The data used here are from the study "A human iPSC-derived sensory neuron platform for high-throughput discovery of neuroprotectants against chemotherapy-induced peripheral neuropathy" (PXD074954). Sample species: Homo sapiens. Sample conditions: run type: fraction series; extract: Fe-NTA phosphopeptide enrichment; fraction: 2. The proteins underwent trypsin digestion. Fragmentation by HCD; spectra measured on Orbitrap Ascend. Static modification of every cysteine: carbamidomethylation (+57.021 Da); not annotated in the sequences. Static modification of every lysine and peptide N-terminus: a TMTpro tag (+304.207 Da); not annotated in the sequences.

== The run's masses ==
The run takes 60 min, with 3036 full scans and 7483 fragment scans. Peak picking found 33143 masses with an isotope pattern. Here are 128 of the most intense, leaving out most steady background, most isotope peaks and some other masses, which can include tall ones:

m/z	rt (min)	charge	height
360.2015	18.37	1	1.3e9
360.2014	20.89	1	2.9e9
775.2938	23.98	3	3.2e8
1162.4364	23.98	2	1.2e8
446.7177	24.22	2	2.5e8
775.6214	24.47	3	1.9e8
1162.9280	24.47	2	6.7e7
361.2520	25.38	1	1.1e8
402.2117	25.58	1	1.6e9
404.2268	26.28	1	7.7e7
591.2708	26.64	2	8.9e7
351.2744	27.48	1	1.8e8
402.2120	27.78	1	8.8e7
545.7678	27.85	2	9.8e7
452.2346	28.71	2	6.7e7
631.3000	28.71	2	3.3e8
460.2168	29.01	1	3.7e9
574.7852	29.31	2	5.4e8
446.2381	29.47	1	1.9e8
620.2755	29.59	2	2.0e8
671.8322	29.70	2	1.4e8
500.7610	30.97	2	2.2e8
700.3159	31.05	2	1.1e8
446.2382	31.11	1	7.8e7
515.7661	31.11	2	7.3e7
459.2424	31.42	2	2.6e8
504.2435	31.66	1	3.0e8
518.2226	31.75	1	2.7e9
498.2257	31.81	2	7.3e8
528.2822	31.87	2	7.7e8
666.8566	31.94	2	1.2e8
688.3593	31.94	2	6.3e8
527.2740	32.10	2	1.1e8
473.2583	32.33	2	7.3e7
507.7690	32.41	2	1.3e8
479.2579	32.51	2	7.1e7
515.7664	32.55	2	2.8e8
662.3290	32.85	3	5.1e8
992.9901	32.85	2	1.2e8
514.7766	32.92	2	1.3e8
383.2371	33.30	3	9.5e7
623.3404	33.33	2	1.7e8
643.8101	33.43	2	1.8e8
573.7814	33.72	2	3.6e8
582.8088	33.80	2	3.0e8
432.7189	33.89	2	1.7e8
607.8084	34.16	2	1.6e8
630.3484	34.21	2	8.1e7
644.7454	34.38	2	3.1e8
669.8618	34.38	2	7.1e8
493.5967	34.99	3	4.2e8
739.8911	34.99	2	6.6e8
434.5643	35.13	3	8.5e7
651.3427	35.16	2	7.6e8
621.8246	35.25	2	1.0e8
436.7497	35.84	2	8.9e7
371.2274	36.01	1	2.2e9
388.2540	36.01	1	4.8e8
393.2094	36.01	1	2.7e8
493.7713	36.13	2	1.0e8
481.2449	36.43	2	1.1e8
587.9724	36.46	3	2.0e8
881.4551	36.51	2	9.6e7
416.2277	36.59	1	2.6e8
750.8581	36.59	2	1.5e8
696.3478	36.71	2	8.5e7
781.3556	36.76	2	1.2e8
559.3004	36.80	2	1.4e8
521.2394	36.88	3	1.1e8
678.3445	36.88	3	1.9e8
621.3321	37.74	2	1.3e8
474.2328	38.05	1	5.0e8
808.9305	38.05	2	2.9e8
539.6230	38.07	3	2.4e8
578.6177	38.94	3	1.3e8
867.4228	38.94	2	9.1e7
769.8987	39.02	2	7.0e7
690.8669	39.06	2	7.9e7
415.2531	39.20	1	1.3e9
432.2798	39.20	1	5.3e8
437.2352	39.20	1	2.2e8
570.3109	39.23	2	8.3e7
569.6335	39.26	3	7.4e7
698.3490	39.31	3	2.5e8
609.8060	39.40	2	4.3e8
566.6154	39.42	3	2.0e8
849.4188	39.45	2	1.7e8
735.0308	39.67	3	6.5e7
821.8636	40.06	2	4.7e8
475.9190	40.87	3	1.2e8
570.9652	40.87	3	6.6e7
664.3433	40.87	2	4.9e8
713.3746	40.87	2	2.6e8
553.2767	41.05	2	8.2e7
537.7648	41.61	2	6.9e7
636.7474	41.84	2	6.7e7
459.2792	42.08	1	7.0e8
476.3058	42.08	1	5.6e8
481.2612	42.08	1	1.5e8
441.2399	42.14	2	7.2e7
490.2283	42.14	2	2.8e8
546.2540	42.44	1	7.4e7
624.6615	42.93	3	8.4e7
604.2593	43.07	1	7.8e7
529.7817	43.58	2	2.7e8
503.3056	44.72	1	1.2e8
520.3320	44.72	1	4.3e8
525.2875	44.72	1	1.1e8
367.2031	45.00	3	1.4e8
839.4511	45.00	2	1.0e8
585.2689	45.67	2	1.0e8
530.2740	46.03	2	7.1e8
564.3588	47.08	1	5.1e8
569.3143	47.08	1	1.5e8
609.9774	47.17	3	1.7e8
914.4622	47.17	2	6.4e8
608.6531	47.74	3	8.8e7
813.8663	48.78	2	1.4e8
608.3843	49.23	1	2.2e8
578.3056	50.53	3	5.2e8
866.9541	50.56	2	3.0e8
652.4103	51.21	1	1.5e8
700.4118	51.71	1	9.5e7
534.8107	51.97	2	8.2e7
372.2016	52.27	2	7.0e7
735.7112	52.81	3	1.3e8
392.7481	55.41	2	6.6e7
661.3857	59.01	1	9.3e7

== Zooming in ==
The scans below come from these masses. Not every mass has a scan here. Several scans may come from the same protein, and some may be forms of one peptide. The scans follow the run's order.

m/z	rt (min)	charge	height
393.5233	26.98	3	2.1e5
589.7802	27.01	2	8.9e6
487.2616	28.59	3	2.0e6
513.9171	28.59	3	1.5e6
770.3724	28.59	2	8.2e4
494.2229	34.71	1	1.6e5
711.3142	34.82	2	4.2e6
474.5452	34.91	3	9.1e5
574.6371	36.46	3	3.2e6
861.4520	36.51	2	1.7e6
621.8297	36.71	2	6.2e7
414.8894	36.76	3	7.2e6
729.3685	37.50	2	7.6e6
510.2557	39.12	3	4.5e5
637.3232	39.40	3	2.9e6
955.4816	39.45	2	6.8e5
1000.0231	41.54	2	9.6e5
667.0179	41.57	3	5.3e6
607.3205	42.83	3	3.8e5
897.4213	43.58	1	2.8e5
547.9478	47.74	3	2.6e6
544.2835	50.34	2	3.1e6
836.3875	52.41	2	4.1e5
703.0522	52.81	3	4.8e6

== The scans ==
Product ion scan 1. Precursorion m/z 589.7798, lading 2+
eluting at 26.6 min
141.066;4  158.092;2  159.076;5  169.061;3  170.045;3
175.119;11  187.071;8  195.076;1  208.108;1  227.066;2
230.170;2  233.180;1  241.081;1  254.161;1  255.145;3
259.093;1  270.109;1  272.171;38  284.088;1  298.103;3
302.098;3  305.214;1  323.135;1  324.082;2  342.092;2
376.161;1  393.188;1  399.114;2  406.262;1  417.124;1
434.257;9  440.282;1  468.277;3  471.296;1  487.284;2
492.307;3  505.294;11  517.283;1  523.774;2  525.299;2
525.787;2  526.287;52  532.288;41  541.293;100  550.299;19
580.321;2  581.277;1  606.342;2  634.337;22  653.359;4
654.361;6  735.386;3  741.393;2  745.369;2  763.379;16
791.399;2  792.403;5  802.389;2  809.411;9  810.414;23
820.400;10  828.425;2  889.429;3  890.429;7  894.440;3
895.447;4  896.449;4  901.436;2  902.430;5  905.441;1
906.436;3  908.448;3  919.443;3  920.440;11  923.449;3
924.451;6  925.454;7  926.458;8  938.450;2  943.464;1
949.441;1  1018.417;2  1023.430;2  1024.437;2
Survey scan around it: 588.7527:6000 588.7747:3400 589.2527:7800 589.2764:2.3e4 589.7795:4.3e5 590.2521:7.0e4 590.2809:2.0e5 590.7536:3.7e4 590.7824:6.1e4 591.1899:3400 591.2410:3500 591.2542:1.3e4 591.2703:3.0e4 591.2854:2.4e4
Ion assignments: 175.119: y1 | 272.171: y2 | 468.277: b1 | 525.299: b2 | 653.359: b3 | 158.092: y1-NH3 | 254.161: y2-H2O | 255.145: y2-NH3 | 809.411: b5-H3PO4 | 440.282: a1 | 305.214: whole tag
ID: YGQSS(+79.97)PR
Assignment confidence: 85%

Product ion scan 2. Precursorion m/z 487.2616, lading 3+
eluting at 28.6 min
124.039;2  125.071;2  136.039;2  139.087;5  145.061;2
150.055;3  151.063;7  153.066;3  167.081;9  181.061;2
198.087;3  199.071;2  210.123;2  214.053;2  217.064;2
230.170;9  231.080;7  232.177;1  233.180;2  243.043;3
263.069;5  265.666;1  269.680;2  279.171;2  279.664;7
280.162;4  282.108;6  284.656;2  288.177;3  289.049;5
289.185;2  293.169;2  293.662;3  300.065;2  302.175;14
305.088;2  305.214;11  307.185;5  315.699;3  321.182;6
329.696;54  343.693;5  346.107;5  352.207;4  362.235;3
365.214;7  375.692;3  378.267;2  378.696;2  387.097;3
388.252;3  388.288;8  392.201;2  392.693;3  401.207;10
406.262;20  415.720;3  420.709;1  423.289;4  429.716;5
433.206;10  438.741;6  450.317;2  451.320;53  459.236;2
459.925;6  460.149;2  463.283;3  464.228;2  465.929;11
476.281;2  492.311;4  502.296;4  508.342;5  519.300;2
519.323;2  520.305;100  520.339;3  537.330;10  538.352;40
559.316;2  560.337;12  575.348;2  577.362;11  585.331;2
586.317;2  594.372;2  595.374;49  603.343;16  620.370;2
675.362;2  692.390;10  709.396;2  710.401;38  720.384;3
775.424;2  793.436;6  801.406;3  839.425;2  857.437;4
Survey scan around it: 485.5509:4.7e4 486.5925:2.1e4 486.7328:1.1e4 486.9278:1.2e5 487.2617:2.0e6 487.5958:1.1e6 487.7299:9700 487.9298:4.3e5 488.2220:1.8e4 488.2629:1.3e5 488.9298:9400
Ion assignments: 451.320: y1 | 538.352: y2 | 269.680: y2(2+) | 595.374: y3 | 710.401: y4 | 362.235: b1 | 520.339: y2-H2O | 577.362: y3-H2O | 289.185: y3-H2O(2+) | 692.390: y4-H2O | 305.214: whole tag
ID: GVECDGSK
Assignment confidence: 98%

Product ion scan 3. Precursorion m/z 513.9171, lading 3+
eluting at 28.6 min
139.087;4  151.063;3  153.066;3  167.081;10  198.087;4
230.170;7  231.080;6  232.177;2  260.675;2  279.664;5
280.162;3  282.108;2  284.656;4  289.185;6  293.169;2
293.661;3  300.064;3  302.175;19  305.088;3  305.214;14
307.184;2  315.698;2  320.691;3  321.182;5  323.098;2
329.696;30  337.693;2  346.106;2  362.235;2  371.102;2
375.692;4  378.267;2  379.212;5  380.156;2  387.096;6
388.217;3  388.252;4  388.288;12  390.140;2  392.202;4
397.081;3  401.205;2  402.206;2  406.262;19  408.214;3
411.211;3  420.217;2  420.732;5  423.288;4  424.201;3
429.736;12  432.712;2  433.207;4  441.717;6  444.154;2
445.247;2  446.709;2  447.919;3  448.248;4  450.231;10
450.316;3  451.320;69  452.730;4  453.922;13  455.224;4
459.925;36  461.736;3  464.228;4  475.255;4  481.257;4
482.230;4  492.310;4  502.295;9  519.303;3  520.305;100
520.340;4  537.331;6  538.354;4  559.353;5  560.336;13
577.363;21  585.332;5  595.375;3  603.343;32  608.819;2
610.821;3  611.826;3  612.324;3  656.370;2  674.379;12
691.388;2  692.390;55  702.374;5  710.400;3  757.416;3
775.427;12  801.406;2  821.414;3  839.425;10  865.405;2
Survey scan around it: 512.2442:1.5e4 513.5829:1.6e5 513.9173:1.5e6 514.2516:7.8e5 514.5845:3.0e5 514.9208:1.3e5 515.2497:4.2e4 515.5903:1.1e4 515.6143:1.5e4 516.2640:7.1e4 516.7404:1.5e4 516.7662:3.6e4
Ion assignments: 451.320: y1 | 362.235: b1 | 865.405: b5 | 520.340: y2-H3PO4 | 260.675: y2-H3PO4(2+) | 577.363: y3-H3PO4 | 289.185: y3-H3PO4(2+) | 692.390: y4-H3PO4 | 481.257: prec-H3PO4(3+) | 305.214: whole tag
ID: GVECDGS(+79.97)K
Assignment confidence: 85%

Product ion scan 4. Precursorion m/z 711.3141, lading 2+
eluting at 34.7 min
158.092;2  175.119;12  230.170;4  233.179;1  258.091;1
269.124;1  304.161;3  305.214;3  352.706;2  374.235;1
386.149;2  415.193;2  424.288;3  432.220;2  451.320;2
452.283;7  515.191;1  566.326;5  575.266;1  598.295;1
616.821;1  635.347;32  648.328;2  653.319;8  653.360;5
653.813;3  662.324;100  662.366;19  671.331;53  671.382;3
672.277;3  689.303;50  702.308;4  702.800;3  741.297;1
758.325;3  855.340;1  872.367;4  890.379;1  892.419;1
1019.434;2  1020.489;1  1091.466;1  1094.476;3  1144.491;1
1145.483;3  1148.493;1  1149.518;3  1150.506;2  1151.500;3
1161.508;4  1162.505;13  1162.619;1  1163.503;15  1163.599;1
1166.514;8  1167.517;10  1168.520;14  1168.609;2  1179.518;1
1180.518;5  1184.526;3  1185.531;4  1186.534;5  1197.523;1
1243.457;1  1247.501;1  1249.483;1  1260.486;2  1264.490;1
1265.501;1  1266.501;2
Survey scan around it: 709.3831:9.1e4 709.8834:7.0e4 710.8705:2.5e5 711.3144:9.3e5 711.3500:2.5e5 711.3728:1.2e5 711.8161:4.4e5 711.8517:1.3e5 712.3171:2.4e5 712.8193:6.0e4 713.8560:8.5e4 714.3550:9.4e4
Ion assignments: 175.119: y1 | 304.161: y2 | 432.220: y3 | 689.303: y5 | 452.283: b1 | 566.326: b2 | 1247.501: b7 | 158.092: y1-NH3 | 415.193: y3-NH3 | 672.277: y5-NH3 | 758.325: y6-H3PO4 | 872.367: y7-H3PO4 | 635.347: b3-H3PO4 | 1020.489: b6-H3PO4 | 424.288: a1 | 662.324: prec-H3PO4(2+) | 702.308: prec-H2O(2+) | 702.800: prec-NH3(2+) | 258.091: int PC | 386.149: int PCQ | 515.191: int PCQE | 305.214: whole tag
ID: FNS(+79.97)PCQER
Assignment confidence: 99%

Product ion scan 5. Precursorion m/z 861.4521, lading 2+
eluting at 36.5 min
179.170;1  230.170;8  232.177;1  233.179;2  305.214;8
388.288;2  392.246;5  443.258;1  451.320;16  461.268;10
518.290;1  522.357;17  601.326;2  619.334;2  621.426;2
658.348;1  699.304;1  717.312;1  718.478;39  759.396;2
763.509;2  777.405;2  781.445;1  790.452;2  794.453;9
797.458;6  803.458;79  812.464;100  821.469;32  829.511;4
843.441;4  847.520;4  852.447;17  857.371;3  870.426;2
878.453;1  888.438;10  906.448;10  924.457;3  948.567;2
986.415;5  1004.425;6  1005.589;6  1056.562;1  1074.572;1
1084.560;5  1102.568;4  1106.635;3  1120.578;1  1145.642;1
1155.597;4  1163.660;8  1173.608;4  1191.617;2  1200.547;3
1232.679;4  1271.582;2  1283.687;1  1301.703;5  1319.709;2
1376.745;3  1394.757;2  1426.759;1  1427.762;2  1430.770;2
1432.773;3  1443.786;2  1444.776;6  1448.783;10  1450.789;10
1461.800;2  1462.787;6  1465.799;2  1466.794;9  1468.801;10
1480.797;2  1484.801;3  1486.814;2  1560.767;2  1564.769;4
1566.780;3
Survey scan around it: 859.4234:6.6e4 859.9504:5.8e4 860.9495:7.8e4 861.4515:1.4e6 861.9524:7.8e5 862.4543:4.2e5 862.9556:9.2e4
Ion assignments: 451.320: y1 | 522.357: y2 | 621.426: y3 | 718.478: y4 | 847.520: y5 | 948.567: y6 | 1005.589: y7 | 1106.635: y8 | 1163.660: y9 | 392.246: b1 | 717.312: b4 | 1004.425: b7 | 1200.547: b9 | 1271.582: b10 | 829.511: y5-H2O | 1145.642: y9-H2O | 1232.679: y10-H3PO4 | 461.268: b2-H3PO4 | 518.290: b3-H3PO4 | 619.334: b4-H3PO4 | 699.304: b4-H2O | 777.405: b6-H3PO4 | 857.371: b6-H2O | 906.448: b7-H3PO4 | 986.415: b7-H2O | 1102.568: b9-H3PO4 | 1173.608: b10-H3PO4 | 812.464: prec-H3PO4(2+) | 852.447: prec-H2O(2+) | 305.214: whole tag
ID: SS(+79.97)GTGTEPVAK
Assignment confidence: 99%

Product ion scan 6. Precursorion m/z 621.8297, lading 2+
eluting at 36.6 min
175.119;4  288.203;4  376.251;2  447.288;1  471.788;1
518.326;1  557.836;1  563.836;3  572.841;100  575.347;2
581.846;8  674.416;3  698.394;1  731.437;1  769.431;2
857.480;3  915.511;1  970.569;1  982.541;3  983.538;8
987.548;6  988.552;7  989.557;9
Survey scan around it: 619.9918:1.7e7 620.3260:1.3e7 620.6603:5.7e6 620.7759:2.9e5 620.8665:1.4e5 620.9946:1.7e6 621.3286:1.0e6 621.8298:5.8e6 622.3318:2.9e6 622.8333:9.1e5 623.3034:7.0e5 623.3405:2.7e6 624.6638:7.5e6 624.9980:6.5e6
Ion assignments: 175.119: y1 | 288.203: y2 | 376.251: b1 | 447.288: b2 | 518.326: b3 | 575.347: b4 | 674.416: b5 | 731.437: b6 | 698.394: y8-H3PO4 | 769.431: y9-H3PO4 | 857.480: b8-H3PO4 | 970.569: b9-H3PO4 | 572.841: prec-H3PO4(2+)
ID: AAAGVGGS(+79.97)LR
Assignment confidence: 99%

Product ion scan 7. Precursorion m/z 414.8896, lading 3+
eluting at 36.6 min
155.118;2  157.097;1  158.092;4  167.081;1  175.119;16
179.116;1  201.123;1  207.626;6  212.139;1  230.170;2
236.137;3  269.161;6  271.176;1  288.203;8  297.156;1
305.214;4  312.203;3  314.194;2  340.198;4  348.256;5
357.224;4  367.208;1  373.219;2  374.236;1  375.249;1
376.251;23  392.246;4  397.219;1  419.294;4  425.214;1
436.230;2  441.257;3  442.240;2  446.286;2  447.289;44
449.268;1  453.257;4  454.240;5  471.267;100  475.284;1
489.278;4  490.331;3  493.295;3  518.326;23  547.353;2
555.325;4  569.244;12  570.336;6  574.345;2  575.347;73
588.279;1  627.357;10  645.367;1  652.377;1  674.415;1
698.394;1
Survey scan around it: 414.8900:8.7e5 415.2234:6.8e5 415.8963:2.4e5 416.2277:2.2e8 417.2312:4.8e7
Same neutral mass as scan 6, at another charge and at about the same time. Recurring here: that scan's b1, b2, b3, b4, b5, y1 and y2.
Ion assignments: 175.119: y1 | 288.203: y2 | 569.244: y5 | 376.251: b1 | 447.289: b2 | 518.326: b3 | 575.347: b4 | 674.415: b5 | 158.092: y1-NH3 | 271.176: y2-NH3 | 357.224: y3-H3PO4 | 179.116: y3-H3PO4(2+) | 207.626: y4-H3PO4(2+) | 471.267: y5-H3PO4 | 236.137: y5-H3PO4(2+) | 570.336: y6-H3PO4 | 627.357: y7-H3PO4 | 698.394: y8-H3PO4 | 348.256: a1 | 419.294: a2 | 490.331: a3 | 547.353: a4 | 157.097: int GV | 305.214: whole tag
ID: AAAGVGGS(+79.97)LR
Assignment confidence: 99%

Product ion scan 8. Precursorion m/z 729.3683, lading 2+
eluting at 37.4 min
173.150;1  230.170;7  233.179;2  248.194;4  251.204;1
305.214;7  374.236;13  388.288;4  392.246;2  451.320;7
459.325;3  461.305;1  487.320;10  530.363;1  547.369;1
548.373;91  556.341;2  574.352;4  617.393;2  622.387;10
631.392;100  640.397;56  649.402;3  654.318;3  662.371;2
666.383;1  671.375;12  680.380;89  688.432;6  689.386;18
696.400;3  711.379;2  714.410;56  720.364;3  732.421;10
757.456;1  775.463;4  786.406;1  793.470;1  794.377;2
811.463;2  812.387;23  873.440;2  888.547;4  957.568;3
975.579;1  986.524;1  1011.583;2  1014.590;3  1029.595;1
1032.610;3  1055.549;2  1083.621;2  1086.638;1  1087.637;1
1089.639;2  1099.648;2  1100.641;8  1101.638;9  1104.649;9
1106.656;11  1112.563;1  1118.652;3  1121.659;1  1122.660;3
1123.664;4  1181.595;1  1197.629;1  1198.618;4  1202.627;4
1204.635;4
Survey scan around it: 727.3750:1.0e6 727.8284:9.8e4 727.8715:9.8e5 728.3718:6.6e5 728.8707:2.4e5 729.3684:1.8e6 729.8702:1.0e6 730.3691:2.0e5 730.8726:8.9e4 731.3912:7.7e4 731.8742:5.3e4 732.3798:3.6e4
Ion assignments: 451.320: y1 | 548.373: y2 | 786.406: y4 | 873.440: y5 | 986.524: y6 | 530.363: y2-H2O | 711.379: y3-H2O | 688.432: y4-H3PO4 | 775.463: y5-H3PO4 | 888.547: y6-H3PO4 | 487.320: b2-H3PO4 | 574.352: b3-H3PO4 | 654.318: b3-H2O | 812.387: b5-H3PO4 | 680.380: prec-H3PO4(2+) | 720.364: prec-H2O(2+) | 305.214: whole tag
ID: S(+79.97)LSGT(+79.97)PK
Assignment confidence: 99%

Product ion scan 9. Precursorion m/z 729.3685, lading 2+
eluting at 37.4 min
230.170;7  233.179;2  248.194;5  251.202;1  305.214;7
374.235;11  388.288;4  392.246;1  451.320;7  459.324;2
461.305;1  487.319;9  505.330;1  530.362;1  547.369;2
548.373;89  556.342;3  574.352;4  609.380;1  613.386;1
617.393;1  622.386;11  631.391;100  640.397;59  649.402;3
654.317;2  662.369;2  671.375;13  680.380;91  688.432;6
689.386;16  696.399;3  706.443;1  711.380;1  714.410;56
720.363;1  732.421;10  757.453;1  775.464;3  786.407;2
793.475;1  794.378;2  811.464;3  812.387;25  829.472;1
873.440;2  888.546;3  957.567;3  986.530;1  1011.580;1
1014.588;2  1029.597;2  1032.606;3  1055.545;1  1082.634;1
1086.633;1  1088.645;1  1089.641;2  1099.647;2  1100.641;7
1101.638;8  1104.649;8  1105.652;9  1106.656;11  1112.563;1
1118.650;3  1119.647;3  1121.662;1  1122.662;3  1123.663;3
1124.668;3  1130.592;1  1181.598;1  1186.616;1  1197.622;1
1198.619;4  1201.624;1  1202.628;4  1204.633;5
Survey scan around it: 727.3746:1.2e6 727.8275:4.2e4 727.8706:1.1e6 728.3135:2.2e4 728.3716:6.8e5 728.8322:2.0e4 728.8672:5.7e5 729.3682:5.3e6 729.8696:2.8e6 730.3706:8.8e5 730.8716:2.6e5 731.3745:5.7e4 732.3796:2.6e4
The same precursor as scan 8 and at about the same time. Recurring here: that scan's y1, y2, y4, y5 and y6.
Ion assignments: 451.320: y1 | 548.373: y2 | 786.407: y4 | 873.440: y5 | 986.530: y6 | 530.362: y2-H2O | 711.380: y3-H2O | 688.432: y4-H3PO4 | 775.464: y5-H3PO4 | 888.546: y6-H3PO4 | 487.319: b2-H3PO4 | 574.352: b3-H3PO4 | 654.317: b3-H2O | 812.387: b5-H3PO4 | 680.380: prec-H3PO4(2+) | 720.363: prec-H2O(2+) | 305.214: whole tag
ID: S(+79.97)LSGT(+79.97)PK
Assignment confidence: 98%

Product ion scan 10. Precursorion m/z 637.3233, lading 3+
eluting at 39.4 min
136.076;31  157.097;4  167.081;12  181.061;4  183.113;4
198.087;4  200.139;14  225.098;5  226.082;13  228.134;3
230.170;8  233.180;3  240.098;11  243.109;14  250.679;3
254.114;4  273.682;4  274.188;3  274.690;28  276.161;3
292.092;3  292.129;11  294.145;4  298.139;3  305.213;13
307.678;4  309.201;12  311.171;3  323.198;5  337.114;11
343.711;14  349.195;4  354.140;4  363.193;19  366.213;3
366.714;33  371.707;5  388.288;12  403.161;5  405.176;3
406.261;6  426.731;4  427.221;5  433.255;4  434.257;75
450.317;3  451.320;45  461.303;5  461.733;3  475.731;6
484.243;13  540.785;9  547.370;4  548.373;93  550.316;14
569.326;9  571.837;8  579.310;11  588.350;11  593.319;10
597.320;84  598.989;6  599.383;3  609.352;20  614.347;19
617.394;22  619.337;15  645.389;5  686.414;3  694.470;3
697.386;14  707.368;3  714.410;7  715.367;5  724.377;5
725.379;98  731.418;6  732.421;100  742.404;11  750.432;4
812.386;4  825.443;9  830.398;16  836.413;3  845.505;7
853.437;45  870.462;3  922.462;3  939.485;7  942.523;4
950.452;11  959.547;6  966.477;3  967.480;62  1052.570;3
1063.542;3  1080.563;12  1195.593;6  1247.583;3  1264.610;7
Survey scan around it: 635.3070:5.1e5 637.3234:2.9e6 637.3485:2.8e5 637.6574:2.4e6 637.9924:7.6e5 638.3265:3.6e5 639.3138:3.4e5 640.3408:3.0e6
Ion assignments: 451.320: y1 | 548.373: y2 | 274.690: y2(2+) | 715.367: y3 | 830.398: y4 | 434.257: b1 | 597.320: b2 | 725.379: b3 | 853.437: b4 | 967.480: b5 | 1080.563: b6 | 1195.593: b7 | 617.394: y3-H3PO4 | 309.201: y3-H3PO4(2+) | 732.421: y4-H3PO4 | 812.386: y4-H2O | 366.714: y4-H3PO4(2+) | 845.505: y5-H3PO4 | 959.547: y6-H3PO4 | 579.310: b2-H2O | 707.368: b3-H2O | 836.413: b4-NH3 | 950.452: b5-NH3 | 1063.542: b6-NH3 | 1264.610: b8-H3PO4 | 406.261: a1 | 569.326: a2 | 697.386: a3 | 825.443: a4 | 939.485: a5 | 1052.570: a6 | 200.139: int NI-CO | 228.134: int NI | 243.109: int QN | 292.129: int YQ | 136.076: Imm-Y | 305.213: whole tag
ID: EYQQNIDS(+79.97)PK
Assignment confidence: 99%

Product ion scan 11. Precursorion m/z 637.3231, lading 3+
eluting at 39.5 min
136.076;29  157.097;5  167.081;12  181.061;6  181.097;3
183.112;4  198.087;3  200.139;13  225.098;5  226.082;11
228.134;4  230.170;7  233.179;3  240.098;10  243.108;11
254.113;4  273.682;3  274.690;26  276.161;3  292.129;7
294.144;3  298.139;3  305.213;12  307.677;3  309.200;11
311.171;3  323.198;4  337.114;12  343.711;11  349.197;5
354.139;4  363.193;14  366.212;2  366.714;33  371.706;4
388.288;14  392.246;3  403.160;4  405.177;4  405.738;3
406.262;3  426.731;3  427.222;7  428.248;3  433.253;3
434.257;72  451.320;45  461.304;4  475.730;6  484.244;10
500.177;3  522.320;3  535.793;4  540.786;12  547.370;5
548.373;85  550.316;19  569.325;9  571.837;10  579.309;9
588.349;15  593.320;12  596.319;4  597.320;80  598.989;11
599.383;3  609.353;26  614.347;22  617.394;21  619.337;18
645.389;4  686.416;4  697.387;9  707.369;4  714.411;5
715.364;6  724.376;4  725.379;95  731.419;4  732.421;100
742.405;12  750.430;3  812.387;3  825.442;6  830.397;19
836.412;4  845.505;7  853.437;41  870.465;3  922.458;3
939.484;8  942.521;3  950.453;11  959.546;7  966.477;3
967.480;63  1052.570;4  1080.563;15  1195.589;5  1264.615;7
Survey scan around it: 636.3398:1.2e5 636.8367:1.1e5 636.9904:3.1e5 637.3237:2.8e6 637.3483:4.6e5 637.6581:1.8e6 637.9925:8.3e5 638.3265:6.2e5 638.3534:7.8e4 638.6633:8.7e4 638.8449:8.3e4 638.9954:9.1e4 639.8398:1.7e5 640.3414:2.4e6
The same precursor as scan 10 and at about the same time. The peaks in common include scan 10's b5, b6, b7, y1, y2, y2(2+), y3 and y4.
Ion assignments: 451.320: y1 | 548.373: y2 | 274.690: y2(2+) | 715.364: y3 | 830.397: y4 | 434.257: b1 | 597.320: b2 | 725.379: b3 | 853.437: b4 | 967.480: b5 | 1080.563: b6 | 1195.589: b7 | 617.394: y3-H3PO4 | 309.200: y3-H3PO4(2+) | 732.421: y4-H3PO4 | 812.387: y4-H2O | 366.714: y4-H3PO4(2+) | 845.505: y5-H3PO4 | 959.546: y6-H3PO4 | 579.309: b2-H2O | 707.369: b3-H2O | 836.412: b4-NH3 | 950.453: b5-NH3 | 1264.615: b8-H3PO4 | 406.262: a1 | 569.325: a2 | 697.387: a3 | 825.442: a4 | 939.484: a5 | 1052.570: a6 | 200.139: int NI-CO | 228.134: int NI | 243.108: int QN | 292.129: int YQ | 136.076: Imm-Y | 305.213: whole tag
ID: EYQQNIDS(+79.97)PK
Assignment confidence: 99%

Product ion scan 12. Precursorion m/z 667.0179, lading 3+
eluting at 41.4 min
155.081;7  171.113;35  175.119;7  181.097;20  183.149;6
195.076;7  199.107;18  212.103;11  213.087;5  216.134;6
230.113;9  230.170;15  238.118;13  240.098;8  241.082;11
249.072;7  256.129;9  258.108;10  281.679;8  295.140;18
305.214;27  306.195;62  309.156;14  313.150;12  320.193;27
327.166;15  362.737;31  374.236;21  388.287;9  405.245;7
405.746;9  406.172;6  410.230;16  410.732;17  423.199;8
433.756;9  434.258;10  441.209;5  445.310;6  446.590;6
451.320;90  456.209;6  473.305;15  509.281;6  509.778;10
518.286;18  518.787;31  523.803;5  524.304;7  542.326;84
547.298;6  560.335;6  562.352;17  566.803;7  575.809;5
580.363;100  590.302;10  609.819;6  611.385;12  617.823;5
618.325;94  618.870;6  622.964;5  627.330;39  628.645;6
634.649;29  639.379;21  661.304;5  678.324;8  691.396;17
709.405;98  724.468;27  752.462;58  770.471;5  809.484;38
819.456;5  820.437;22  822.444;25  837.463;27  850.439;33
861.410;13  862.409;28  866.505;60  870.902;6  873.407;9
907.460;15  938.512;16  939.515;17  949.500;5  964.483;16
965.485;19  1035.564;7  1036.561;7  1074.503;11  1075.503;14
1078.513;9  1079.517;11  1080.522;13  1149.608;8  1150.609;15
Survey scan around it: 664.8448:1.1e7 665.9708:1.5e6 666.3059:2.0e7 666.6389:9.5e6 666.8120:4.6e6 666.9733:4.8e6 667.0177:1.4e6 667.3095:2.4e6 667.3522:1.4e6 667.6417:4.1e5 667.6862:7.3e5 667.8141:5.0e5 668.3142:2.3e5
Ion assignments: 451.320: y1 | 580.363: y2 | 709.405: y3 | 837.463: y4 | 938.512: y5 | 1035.564: y6 | 518.286: y6(2+) | 1149.608: y8 | 473.305: b2 | 850.439: b5 | 907.460: b6 | 964.483: b7 | 562.352: y2-H2O | 281.679: y2-H2O(2+) | 691.396: y3-H2O | 819.456: y4-H2O | 820.437: y4-NH3 | 410.230: y4-H2O(2+) | 509.281: y6-H2O(2+) | 509.778: y6-NH3(2+) | 542.326: b3-H3PO4 | 639.379: b4-H3PO4 | 752.462: b5-H3PO4 | 809.484: b6-H3PO4 | 866.505: b7-H3PO4 | 445.310: a2 | 822.444: a5 | 155.081: int GP | 171.113: int IG | 181.097: int PT-H2O | 199.107: int PT | 212.103: int GGP | 230.113: int TQ | 238.118: int GPT-H2O | 240.098: int QE-H2O | 256.129: int GPT | 258.108: int QE | 309.156: int PTQ-H2O | 313.150: int GGPT | 327.166: int PTQ | 456.209: int PTQE | 305.214: whole tag | 939.515: y5 13C | 965.485: b7 13C | 1036.561: y6 13C
ID: PAS(+79.97)PIGGPTQEEK
Assignment confidence: 99%

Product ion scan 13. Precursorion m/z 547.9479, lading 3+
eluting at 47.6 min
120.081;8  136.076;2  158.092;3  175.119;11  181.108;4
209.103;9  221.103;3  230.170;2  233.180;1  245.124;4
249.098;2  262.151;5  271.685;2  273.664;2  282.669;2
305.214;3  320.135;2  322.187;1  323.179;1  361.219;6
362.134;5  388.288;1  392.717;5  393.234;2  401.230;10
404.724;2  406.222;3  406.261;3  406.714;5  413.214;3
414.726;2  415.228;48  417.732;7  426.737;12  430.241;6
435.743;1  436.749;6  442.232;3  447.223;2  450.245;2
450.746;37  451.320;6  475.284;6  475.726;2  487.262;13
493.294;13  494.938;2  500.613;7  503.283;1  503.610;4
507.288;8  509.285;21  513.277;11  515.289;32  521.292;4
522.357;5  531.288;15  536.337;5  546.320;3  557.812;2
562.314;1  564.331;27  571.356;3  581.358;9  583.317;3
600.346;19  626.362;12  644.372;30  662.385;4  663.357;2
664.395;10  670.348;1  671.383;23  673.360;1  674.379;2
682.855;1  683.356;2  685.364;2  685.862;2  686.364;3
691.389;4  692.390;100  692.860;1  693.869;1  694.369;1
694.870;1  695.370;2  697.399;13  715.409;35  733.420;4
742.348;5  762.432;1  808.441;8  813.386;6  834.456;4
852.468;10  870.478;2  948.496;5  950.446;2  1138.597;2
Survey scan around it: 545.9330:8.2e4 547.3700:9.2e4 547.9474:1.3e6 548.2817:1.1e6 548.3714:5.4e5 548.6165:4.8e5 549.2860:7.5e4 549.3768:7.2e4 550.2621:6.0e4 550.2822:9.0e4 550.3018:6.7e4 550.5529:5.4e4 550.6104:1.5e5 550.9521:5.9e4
Ion assignments: 175.119: y1 | 262.151: y2 | 361.219: y3 | 742.348: y6 | 813.386: y7 | 950.446: y8 | 475.726: y8(2+) | 406.261: b1 | 493.294: b2 | 564.331: b3 | 692.390: b4 | 415.228: b5(2+) | 450.746: b6(2+) | 507.288: b7(2+) | 557.812: b8(2+) | 158.092: y1-NH3 | 245.124: y2-NH3 | 430.241: y4-H3PO4 | 531.288: y5-H3PO4 | 644.372: y6-H3PO4 | 715.409: y7-H3PO4 | 852.468: y8-H3PO4 | 426.737: y8-H3PO4(2+) | 1138.597: y11-H3PO4 | 475.284: b2-H2O | 546.320: b3-H2O | 674.379: b4-H2O | 406.222: b5-H2O(2+) | 406.714: b5-NH3(2+) | 442.232: b6-NH3(2+) | 536.337: a3 | 664.395: a4 | 515.289: prec-H3PO4(3+) | 181.108: int HA-CO | 209.103: int HA | 322.187: int HAL | 450.245: int QHAL | 305.214: whole tag
ID: TSAQHALTS(+79.97)VSR
Assignment confidence: 98%

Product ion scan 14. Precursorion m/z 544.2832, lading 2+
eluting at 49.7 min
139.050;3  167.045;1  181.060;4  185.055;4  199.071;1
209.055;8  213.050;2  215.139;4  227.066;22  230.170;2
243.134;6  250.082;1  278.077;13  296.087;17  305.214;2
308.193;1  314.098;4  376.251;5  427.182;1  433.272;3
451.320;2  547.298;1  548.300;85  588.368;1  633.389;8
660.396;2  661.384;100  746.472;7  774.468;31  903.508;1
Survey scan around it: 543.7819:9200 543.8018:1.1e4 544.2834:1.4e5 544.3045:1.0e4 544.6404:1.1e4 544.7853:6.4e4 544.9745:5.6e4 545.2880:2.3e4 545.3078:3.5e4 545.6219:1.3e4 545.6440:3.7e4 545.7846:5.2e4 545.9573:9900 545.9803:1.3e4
Ion assignments: -
ID: unidentified

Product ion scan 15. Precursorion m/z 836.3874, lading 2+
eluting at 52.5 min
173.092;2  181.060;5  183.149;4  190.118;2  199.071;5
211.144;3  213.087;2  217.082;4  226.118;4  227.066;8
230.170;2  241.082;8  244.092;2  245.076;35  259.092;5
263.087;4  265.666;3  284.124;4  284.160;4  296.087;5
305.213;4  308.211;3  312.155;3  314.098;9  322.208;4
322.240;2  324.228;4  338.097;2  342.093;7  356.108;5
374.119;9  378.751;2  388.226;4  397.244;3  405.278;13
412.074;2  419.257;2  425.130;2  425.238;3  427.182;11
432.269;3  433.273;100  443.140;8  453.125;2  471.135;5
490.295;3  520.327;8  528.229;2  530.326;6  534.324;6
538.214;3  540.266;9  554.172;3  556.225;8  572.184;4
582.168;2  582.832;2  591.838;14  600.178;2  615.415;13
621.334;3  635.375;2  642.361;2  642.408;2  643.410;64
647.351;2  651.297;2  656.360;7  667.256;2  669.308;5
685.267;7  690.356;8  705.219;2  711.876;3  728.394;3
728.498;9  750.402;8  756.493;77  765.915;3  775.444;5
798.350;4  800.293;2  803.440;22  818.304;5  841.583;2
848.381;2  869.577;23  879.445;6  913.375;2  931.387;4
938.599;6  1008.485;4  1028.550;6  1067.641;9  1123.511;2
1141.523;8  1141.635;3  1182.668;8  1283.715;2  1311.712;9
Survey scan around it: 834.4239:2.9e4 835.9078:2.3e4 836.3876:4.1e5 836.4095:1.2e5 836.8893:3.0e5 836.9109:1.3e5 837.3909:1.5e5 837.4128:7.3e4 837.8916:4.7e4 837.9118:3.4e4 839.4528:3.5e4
Ion assignments: 263.087: y2 | 433.273: b1 | 530.326: b2 | 643.410: b3 | 756.493: b4 | 869.577: b5 | 245.076: y2-H2O | 374.119: y3-H2O | 705.219: y6-H3PO4 | 818.304: y7-H3PO4 | 931.387: y8-H3PO4 | 1141.523: y10-H3PO4 | 938.599: b6-H3PO4 | 1067.641: b7-H3PO4 | 1182.668: b8-H3PO4 | 1311.712: b9-H3PO4 | 405.278: a1 | 615.415: a3 | 728.498: a4 | 841.583: a5 | 183.149: int PL-CO | 211.144: int PL | 241.082: int EE-H2O | 259.092: int EE | 324.228: int PLL | 412.074: int S(+79.97)ED | 305.213: whole tag
ID: QPLLLS(+79.97)EDEED
Assignment confidence: 99%

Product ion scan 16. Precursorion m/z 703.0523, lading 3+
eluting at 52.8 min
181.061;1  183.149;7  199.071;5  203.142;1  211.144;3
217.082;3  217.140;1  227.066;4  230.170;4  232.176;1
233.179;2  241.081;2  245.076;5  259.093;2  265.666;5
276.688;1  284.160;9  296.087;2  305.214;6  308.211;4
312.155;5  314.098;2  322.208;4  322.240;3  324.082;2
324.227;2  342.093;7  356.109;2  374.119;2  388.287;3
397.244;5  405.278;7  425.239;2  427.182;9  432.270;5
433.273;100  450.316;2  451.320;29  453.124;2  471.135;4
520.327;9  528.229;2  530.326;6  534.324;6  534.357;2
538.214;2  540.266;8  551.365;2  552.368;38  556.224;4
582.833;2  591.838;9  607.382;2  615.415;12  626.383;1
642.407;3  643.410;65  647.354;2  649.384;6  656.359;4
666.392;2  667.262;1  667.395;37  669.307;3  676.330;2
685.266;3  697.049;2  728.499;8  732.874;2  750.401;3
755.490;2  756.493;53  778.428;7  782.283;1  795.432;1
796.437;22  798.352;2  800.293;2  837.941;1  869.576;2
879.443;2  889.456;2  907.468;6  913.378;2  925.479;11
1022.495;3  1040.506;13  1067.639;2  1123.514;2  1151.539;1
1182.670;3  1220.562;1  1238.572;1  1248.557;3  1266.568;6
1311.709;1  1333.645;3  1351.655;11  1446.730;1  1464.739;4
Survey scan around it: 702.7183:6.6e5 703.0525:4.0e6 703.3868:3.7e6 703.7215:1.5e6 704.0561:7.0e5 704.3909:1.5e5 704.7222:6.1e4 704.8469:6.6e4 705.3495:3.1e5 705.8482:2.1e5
Against scan 15, the neutral mass is about 435.37 Da heavier. Shared peaks include that scan's b1, b2, b3, b4 and b5.
Ion assignments: 451.320: y1 | 552.368: y2 | 276.688: y2(2+) | 667.395: y3 | 796.437: y4 | 925.479: y5 | 1040.506: y6 | 1238.572: y8 | 1351.655: y9 | 676.330: y9(2+) | 1464.739: y10 | 732.874: y10(2+) | 837.941: y12(2+) | 433.273: b1 | 530.326: b2 | 643.410: b3 | 756.493: b4 | 869.576: b5 | 1067.639: b7 | 1182.670: b8 | 1311.709: b9 | 534.357: y2-H2O | 649.384: y3-H2O | 778.428: y4-H2O | 907.468: y5-H2O | 1022.495: y6-H2O | 1151.539: y7-H2O | 1220.562: y8-H2O | 1333.645: y9-H2O | 1446.730: y10-H2O | 626.383: b3-NH3 | 405.278: a1 | 615.415: a3 | 728.499: a4 | 697.049: prec-H2O(3+) | 181.061: int S(-18.01)E-H2O | 183.149: int PL-CO | 199.071: int S(-18.01)E | 211.144: int PL | 217.082: int DT | 227.066: int ED-H2O | 241.081: int EE-H2O | 245.076: int ED | 259.093: int EE | 296.087: int S(-18.01)ED-H2O | 312.155: int LS(-18.01)E | 314.098: int S(-18.01)ED | 324.227: int PLL | 356.109: int EDE-H2O | 374.119: int EDE | 425.239: int LLS(-18.01)E | 427.182: int LS(-18.01)ED | 305.214: whole tag
ID: QPLLLS(-18.01)EDEEDTK
Assignment confidence: 80%
Not ruled out: QPLLLSE(-18.01)DEEDTK, probability 10%

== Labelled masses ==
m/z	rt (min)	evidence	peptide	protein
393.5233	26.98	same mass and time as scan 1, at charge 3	YGQSS(+79.97)PR	NAV1
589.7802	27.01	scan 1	YGQSS(+79.97)PR	NAV1
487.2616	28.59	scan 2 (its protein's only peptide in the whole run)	GVECDGSK	ZIM3 (rests on one peptide)
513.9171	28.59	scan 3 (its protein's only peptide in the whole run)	GVECDGS(+79.97)K	ZIM3 (rests on one peptide)
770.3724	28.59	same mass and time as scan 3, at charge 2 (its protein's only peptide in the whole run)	GVECDGS(+79.97)K	ZIM3 (rests on one peptide)
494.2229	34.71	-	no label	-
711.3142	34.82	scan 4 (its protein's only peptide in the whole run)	FNS(+79.97)PCQER	KMT2E (rests on one peptide)
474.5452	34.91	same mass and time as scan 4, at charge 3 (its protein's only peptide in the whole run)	FNS(+79.97)PCQER	KMT2E (rests on one peptide)
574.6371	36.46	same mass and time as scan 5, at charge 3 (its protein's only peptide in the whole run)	SS(+79.97)GTGTEPVAK	AFTPH (rests on one peptide)
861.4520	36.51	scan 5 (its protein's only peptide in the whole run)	SS(+79.97)GTGTEPVAK	AFTPH (rests on one peptide)
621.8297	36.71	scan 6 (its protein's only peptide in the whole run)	AAAGVGGS(+79.97)LR	LZTS2 (rests on one peptide)
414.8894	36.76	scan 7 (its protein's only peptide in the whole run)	AAAGVGGS(+79.97)LR	LZTS2 (rests on one peptide)
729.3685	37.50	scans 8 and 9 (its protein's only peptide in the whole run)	S(+79.97)LSGT(+79.97)PK	WWC1 (rests on one peptide)
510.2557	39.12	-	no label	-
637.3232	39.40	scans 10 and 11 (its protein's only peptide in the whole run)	EYQQNIDS(+79.97)PK	SEMA6D (rests on one peptide)
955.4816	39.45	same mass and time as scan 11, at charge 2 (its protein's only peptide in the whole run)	EYQQNIDS(+79.97)PK	SEMA6D (rests on one peptide)
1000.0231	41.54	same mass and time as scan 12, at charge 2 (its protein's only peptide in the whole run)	PAS(+79.97)PIGGPTQEEK	EP400 (rests on one peptide)
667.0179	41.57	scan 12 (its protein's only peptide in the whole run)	PAS(+79.97)PIGGPTQEEK	EP400 (rests on one peptide)
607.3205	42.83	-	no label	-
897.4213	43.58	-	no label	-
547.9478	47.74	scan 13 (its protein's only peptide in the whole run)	TSAQHALTS(+79.97)VSR	CXCR4 (rests on one peptide)
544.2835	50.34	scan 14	no label	-
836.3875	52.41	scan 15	QPLLLS(+79.97)EDEED	EIF3CL (or a close relative)
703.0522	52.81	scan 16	QPLLLS(-18.01)EDEEDTK (site uncertain)	EIF3CL (or a close relative)

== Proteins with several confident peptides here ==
- Scans 15 and 16: 2 peptides of Eukaryotic translation initiation factor 3 subunit C-like protein (EIF3CL, B5ME19). These scans cover residues 34-46 of its 914 residues. Each could also come from a close relative.